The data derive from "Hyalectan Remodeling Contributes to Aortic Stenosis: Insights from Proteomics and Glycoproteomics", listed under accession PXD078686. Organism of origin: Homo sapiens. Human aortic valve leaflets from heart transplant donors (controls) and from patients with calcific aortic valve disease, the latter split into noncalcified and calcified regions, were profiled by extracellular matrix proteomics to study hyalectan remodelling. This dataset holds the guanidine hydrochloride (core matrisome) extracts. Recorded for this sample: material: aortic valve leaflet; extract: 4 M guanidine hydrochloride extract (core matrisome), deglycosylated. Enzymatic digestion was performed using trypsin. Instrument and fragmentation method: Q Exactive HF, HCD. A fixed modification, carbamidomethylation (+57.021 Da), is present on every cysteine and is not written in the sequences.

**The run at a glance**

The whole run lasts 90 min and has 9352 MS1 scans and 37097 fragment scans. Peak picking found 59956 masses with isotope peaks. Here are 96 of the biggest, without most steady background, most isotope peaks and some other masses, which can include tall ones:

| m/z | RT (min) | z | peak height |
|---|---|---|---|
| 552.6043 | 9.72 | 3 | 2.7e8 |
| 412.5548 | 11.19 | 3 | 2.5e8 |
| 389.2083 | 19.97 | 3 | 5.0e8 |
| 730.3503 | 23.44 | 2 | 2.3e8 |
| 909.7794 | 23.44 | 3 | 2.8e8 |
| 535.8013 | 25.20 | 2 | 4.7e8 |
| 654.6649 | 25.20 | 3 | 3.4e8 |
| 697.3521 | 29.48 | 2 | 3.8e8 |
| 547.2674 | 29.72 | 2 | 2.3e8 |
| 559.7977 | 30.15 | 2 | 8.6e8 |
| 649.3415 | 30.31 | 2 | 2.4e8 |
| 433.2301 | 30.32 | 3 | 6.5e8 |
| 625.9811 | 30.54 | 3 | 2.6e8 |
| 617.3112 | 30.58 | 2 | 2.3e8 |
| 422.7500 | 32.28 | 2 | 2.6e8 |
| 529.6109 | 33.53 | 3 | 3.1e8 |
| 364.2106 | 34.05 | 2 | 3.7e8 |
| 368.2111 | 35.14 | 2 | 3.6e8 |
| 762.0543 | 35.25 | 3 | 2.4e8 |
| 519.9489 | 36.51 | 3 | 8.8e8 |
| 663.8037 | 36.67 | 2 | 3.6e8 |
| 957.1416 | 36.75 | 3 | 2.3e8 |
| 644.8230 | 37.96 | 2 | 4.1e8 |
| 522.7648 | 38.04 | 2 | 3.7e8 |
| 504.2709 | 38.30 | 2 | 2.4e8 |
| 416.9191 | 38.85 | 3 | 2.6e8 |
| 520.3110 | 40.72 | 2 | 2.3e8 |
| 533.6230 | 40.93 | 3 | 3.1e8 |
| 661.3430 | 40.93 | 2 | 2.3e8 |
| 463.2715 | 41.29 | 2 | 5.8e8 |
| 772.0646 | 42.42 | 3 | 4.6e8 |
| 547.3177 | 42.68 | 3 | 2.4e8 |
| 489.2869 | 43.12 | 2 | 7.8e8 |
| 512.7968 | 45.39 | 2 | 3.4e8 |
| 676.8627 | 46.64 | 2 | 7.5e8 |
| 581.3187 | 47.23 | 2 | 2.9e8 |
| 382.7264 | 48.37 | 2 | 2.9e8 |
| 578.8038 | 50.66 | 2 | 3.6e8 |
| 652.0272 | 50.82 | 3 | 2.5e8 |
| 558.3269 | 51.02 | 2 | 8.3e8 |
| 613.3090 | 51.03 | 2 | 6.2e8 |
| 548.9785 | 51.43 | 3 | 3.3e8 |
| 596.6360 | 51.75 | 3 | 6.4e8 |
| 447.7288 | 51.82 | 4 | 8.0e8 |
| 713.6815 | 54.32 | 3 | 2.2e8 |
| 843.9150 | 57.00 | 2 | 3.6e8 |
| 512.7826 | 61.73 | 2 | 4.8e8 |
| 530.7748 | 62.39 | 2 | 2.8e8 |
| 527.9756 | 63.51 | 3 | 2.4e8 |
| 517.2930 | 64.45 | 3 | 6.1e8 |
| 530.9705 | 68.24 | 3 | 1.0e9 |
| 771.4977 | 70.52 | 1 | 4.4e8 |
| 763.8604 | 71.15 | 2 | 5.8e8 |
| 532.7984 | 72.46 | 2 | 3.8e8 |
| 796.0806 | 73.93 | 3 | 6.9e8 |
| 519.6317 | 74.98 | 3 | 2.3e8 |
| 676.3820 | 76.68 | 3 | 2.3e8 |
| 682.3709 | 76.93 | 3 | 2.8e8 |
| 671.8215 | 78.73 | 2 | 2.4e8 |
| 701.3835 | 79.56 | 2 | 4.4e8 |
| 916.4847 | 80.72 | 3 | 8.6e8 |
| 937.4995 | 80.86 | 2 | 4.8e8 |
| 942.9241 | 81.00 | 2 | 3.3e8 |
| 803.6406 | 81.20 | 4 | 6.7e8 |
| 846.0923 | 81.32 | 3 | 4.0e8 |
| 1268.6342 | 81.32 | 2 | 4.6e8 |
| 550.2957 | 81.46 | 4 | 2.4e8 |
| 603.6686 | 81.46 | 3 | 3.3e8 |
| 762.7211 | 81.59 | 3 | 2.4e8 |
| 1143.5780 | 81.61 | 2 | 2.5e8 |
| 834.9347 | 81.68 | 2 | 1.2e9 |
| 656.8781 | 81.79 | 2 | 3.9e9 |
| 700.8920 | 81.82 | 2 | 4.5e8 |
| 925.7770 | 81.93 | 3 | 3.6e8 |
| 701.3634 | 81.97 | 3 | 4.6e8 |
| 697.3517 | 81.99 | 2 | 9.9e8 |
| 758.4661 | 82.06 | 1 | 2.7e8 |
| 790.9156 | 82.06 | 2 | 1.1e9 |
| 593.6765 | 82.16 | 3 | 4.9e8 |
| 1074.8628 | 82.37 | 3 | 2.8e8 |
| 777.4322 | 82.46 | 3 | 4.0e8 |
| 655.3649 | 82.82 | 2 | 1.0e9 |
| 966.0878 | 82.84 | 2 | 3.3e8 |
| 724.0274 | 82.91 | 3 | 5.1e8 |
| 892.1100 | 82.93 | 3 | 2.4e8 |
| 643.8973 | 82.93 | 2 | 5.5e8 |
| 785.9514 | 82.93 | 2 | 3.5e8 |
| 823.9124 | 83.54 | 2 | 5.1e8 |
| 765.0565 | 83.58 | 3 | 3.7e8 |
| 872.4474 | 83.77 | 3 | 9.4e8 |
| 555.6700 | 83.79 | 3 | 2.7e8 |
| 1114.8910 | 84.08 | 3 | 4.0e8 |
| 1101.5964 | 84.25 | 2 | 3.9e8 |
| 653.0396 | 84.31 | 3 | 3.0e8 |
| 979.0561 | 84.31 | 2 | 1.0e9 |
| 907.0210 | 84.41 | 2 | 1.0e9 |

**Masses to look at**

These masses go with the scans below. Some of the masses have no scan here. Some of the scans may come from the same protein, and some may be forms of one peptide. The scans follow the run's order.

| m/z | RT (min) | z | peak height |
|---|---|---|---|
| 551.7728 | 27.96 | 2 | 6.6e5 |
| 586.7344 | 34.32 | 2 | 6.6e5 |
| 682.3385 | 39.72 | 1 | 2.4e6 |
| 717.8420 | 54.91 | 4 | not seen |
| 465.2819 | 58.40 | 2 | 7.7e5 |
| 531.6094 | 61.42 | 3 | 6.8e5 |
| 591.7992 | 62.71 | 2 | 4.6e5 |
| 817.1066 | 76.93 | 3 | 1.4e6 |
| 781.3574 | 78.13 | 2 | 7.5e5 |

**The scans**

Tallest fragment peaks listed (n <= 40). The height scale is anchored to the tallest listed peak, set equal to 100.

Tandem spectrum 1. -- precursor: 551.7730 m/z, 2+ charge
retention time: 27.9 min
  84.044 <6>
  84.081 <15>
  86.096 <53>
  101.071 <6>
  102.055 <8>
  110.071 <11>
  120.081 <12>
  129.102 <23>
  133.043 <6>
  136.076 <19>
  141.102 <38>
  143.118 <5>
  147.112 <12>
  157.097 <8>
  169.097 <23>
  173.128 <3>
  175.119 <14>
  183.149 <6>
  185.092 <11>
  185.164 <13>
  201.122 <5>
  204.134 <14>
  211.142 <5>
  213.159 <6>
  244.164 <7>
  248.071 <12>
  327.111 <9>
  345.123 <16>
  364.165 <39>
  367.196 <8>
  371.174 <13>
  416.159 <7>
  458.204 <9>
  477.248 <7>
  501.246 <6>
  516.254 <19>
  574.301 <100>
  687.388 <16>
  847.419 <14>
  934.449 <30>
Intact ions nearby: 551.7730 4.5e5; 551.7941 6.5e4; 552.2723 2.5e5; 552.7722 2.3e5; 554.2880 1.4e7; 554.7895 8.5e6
Peak annotations: 147.112 y1 +K, 204.134 y2 +G, 364.165 y3 +C, 477.248 y4 +I, 574.301 y5 +P, 687.388 y6 +I, 847.419 y7 +C, 934.449 y8 +S, 516.254 y9++ +P, 169.097 b2 +AP, 416.159 b4 +SC, 129.102 y1-H2O, 141.102 a2, 157.097 PS-CO internal, 183.149 IP-CO internal, 185.092 PS internal, 211.142 IP internal, 248.071 SC internal, 327.111 PSC-H2O internal, 345.123 PSC internal, 371.174 CIP internal, 458.204 PSCI internal, 84.081 K-NH3 immonium, 86.096 L/I immonium, 133.043 C(cam) immonium
Candidate sequences:
- APSCIPICGK (99%)

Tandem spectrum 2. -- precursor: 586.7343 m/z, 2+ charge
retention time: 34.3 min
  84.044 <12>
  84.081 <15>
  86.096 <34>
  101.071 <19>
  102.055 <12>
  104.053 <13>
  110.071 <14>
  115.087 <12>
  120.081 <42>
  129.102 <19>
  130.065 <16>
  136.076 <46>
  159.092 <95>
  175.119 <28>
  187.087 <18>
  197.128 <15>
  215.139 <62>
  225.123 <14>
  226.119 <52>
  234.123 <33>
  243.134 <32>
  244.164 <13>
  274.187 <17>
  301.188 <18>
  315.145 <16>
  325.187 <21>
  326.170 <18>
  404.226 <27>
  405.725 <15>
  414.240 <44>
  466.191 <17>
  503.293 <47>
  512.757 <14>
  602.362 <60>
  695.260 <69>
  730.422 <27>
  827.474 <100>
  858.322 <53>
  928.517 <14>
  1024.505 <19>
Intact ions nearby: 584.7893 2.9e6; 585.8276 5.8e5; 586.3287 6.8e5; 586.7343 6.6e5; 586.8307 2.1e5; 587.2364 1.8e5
Peak annotations: 175.119 y1 +R, 466.191 y3 +CM, 695.260 y6 +GGD, 858.322 y7 +Y, 315.145 b3 +AGW, 101.071 a2, 104.053 M immonium, 136.076 Y immonium, 159.092 W immonium
Candidate sequences:
- AGWYGGDCMR (90%)
Probably co-isolated: ELTPQVVSAAR, charge 2, m/z 585.83; its peaks: 243.134 b2, 404.226 y4, 503.293 y5, 602.362 y6, 730.422 y7, 827.474 y8, 928.517 y9

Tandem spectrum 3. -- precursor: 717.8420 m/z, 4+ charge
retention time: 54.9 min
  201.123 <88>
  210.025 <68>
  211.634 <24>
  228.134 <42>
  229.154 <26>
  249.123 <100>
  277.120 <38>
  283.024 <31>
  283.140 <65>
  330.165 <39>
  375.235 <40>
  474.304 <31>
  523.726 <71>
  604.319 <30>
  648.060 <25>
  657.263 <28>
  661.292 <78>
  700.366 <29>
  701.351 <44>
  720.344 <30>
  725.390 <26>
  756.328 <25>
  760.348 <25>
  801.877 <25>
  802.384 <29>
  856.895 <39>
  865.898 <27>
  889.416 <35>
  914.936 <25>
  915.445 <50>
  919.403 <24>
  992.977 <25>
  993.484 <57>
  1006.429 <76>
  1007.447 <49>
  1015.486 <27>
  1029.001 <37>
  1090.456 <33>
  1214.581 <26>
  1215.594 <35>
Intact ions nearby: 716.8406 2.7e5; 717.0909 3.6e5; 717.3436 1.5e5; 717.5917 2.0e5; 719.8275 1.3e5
Peak annotations: -
Candidate sequences: none found

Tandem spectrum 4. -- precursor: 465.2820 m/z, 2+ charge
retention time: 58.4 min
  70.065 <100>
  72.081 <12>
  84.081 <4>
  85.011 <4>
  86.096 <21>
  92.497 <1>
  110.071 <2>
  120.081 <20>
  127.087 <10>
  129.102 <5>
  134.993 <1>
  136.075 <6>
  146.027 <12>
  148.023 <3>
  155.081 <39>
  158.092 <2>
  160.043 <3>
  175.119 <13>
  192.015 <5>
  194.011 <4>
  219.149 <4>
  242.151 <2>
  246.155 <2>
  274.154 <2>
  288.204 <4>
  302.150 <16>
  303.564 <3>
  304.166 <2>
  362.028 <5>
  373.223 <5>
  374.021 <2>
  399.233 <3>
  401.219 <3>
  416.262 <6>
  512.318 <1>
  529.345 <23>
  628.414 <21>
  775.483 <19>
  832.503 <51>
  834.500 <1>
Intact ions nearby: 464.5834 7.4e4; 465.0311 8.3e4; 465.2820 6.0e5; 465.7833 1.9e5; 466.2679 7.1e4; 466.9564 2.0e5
Peak annotations: 175.119 y1 +R, 288.204 y2 +L, 416.262 y3 +Q, 529.345 y4 +I, 628.414 y5 +V, 775.483 y6 +F, 832.503 y7 +G, 155.081 b2 +PG, 302.150 b3 +F, 401.219 b4 +V, 158.092 y1-NH3, 399.233 y3-NH3, 512.318 y4-NH3, 127.087 a2, 274.154 a3, 373.223 a4, 242.151 IQ internal, 304.166 GFV internal, 70.065 P immonium, 72.081 V immonium, 86.096 L/I immonium, 120.081 F immonium
Candidate sequences:
- PGFVIQLR (99%)

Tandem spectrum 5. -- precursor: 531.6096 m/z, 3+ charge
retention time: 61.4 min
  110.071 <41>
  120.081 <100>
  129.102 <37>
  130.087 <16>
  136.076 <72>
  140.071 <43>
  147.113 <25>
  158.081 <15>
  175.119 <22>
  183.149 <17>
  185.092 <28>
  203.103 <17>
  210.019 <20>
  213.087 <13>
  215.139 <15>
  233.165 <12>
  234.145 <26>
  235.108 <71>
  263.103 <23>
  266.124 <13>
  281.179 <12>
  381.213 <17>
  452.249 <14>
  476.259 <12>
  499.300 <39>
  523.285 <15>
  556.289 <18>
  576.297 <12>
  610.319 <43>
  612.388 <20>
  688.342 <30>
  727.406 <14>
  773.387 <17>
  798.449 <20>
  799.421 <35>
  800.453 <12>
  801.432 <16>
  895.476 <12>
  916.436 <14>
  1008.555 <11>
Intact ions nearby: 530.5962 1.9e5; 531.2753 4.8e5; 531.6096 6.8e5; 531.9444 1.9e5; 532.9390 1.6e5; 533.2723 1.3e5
Peak annotations: 147.113 y1 +K, 234.145 y2 +S, 381.213 y3 +F, 452.249 y4 +A, 523.285 y5 +A, 610.319 y6 +S, 773.387 y7 +Y, 576.297 y10++ +HQL, 129.102 y1-H2O, 130.087 y1-NH3, 213.087 b2-H2O, 688.342 b6-H2O, 801.432 b7-H2O, 203.103 a2, 235.108 FS internal, 266.124 HQ internal, 476.259 PLHQ internal, 110.071 H immonium, 120.081 F immonium, 136.076 Y immonium
Candidate sequences:
- ETPLHQLYSAAFSK isolated at M+1 (99%)

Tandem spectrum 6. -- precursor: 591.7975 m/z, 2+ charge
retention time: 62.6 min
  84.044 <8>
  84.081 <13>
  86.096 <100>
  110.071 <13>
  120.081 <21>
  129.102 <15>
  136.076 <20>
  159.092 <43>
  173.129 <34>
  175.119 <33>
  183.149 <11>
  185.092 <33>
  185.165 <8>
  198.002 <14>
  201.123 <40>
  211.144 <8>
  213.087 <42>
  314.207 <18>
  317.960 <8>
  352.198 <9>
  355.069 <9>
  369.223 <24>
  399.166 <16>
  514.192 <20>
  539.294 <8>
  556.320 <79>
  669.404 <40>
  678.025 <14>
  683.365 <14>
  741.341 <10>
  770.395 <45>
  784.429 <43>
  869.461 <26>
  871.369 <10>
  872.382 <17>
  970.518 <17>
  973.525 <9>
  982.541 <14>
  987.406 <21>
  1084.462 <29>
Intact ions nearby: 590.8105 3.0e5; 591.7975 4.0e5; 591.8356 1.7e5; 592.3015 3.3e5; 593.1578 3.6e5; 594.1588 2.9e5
Peak annotations: 175.119 y1 +R, 556.320 y5, 669.404 y6 +L, 784.429 y7 +D, 970.518 y8 +W, 213.087 b2 +DP, 399.166 b3 +W, 514.192 b4 +D, 539.294 y5-NH3, 185.092 a2, 183.149 LP-CO internal, 211.144 LP internal, 84.044 Q-NH3 immonium, 86.096 L/I immonium, 159.092 W immonium
Candidate sequences:
- DPWDLPVGQR (99%)

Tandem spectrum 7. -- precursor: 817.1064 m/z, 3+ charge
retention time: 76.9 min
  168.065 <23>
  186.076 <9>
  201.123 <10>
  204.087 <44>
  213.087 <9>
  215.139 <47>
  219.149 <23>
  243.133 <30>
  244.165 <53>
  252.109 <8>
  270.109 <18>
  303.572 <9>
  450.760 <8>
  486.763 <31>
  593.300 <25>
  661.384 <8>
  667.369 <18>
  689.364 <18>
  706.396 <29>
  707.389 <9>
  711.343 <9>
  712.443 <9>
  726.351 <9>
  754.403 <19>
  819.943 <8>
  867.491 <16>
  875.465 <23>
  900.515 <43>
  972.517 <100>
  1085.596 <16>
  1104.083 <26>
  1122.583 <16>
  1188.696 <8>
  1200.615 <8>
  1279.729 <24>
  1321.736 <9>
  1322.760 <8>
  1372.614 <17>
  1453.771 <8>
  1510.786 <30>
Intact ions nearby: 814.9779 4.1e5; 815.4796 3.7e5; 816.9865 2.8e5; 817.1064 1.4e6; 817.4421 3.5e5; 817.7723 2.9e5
Peak annotations: 244.165 y2 +PK, 689.364 y6, 875.465 y8 +SV, 972.517 y9 +P, 486.763 y9++, 1085.596 y10 +L, 1200.615 y11 +D, 1453.771 y14 +PGV, 1510.786 y15 +G, 819.943 y16++ +K, 1104.083 y22++, 243.133 b2 +LE, 867.491 y17-H2O++, 593.300 b6-H2O, 215.139 a2, 201.123 SL internal, 213.087 PD internal, 270.109 GPD internal
Candidate sequences:
- LEGPDVSLKGPGVDLPSVNLSMPK (90%)

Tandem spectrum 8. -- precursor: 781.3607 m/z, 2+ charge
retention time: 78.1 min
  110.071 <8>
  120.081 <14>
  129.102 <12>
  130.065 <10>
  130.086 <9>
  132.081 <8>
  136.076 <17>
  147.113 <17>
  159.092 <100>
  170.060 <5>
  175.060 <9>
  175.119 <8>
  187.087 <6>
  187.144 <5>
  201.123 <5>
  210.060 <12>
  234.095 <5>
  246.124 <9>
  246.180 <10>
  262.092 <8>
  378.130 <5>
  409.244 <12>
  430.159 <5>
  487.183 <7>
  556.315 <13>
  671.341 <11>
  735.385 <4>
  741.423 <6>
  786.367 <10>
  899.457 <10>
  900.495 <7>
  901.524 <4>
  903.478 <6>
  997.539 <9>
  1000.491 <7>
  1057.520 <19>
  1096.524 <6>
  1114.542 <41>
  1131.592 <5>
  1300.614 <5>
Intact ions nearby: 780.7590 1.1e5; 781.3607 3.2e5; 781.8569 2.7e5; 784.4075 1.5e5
Peak annotations: 147.113 y1 +K, 246.180 y2 +V, 409.244 y3 +Y, 556.315 y4 +F, 671.341 y5 +D, 786.367 y6 +D, 899.457 y7 +L, 1000.491 y8 +T, 1057.520 y9 +G, 1114.542 y10 +G, 1300.614 y11 +W, 129.102 y1-H2O, 130.086 y1-NH3, 1096.524 y10-H2O, 378.130 DDF internal, 120.081 F immonium, 136.076 Y immonium, 159.092 W immonium
Candidate sequences:
- N(+0.98)GSWGGTLDDFYVK isolated at M+2 (85%)

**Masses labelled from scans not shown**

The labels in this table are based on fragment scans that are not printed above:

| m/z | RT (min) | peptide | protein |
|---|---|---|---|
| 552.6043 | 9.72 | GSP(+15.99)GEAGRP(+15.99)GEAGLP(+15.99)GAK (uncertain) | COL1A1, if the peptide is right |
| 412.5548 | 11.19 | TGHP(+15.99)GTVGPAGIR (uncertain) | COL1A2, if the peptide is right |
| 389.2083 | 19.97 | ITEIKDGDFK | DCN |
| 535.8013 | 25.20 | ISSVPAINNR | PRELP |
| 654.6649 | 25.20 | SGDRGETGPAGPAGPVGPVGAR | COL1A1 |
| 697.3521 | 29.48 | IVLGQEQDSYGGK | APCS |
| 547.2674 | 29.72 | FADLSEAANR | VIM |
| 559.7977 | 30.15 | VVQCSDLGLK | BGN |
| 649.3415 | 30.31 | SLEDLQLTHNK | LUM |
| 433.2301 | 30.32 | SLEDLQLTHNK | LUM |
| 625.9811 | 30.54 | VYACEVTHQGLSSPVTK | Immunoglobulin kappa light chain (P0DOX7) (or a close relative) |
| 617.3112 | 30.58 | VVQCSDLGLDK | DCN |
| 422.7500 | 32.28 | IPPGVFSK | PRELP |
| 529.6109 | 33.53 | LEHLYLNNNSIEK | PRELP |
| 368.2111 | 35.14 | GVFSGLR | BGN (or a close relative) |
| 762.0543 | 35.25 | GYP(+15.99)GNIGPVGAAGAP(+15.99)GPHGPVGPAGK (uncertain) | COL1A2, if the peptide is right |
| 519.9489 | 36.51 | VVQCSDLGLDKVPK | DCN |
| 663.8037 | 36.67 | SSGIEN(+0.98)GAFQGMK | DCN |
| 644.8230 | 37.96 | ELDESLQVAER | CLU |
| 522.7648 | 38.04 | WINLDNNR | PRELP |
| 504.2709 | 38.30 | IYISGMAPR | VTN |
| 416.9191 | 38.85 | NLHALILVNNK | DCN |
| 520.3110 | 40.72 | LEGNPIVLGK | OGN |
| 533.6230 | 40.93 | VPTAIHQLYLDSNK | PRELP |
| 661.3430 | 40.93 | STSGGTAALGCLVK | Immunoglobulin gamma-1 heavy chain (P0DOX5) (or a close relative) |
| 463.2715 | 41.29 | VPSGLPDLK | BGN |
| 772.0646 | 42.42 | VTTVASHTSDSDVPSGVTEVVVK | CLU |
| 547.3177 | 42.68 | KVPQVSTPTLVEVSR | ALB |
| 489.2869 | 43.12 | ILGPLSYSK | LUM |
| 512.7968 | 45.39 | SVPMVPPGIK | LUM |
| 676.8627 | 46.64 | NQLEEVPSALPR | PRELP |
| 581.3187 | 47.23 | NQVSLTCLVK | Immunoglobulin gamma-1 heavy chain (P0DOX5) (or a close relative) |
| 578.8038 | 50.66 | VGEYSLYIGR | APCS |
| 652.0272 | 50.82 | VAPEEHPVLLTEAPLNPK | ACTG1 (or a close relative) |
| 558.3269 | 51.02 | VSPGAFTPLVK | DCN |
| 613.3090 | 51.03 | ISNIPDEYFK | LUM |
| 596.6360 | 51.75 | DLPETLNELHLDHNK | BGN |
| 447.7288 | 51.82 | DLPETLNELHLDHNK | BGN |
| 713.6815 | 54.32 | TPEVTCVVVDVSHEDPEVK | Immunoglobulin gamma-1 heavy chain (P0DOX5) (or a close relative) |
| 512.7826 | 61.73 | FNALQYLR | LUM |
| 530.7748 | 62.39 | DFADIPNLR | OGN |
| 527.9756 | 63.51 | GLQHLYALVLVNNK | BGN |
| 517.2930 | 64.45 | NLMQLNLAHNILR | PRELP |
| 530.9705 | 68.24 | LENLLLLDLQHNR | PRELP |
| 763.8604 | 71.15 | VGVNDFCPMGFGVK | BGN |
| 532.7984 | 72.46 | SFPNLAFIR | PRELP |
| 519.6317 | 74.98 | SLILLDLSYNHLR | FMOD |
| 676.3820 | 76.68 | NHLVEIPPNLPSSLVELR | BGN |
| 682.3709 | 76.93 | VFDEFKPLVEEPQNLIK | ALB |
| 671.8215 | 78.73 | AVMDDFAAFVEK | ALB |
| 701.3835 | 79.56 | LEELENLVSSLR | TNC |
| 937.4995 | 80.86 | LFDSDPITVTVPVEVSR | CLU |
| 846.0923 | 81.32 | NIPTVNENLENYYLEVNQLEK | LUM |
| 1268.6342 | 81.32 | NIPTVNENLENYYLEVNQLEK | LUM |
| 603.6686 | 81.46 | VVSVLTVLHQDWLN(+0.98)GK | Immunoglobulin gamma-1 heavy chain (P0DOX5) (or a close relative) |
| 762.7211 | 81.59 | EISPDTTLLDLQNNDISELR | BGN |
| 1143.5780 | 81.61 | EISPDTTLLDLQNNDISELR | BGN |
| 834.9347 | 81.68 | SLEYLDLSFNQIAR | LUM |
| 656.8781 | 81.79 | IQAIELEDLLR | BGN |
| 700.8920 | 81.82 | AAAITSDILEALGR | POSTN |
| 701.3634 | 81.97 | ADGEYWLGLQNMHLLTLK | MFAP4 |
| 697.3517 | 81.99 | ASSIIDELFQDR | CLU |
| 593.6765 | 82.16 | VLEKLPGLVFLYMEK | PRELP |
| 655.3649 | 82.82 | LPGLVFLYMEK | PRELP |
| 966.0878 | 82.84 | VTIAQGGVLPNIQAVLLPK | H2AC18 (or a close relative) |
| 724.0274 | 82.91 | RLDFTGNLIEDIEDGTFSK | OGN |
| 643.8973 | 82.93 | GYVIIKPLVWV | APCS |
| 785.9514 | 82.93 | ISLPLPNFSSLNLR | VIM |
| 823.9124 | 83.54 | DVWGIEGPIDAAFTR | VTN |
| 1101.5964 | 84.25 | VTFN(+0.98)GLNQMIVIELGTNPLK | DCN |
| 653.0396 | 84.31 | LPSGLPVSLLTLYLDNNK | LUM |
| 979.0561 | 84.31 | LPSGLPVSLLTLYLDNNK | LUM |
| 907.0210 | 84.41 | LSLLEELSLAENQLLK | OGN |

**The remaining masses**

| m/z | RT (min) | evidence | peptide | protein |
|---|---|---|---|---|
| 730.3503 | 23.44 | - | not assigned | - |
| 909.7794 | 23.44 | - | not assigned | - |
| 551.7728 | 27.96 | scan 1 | APSCIPICGK | PAMR1 |
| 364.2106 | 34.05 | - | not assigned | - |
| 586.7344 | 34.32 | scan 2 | AGWYGGDCMR | PAMR1 |
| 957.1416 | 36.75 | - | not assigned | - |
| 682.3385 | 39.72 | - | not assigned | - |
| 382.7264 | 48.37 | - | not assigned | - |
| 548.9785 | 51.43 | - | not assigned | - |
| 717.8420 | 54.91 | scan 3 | not assigned | - |
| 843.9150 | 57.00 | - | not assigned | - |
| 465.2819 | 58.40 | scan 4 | PGFVIQLR | PAMR1 |
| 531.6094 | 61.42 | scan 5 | ETPLHQLYSAAFSK isolated at M+1 | PAMR1 |
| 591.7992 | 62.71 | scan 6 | DPWDLPVGQR | CHST14 |
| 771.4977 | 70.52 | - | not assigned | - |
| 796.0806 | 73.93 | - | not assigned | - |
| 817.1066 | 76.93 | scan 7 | LEGPDVSLKGPGVDLPSVNLSMPK | AHNAK |
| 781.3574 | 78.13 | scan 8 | N(+0.98)GSWGGTLDDFYVK isolated at M+2 | PAMR1 |
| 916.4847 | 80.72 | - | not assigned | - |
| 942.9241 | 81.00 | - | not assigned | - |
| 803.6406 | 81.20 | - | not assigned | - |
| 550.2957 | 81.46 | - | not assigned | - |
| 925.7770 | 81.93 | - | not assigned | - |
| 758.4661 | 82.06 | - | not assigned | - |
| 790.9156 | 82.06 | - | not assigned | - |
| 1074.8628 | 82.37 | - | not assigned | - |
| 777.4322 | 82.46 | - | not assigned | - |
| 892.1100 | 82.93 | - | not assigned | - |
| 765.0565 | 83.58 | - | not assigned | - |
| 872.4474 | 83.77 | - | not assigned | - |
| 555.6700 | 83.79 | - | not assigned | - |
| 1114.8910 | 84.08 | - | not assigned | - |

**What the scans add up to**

- Scans 1, 2, 4, 5 and 8: 5 peptides of Inactive serine protease PAMR1 (PAMR1, Q6UXH9). These scans cover residues 96-109, 118-127, 158-165, 368-381 and 439-448 of its 720 residues.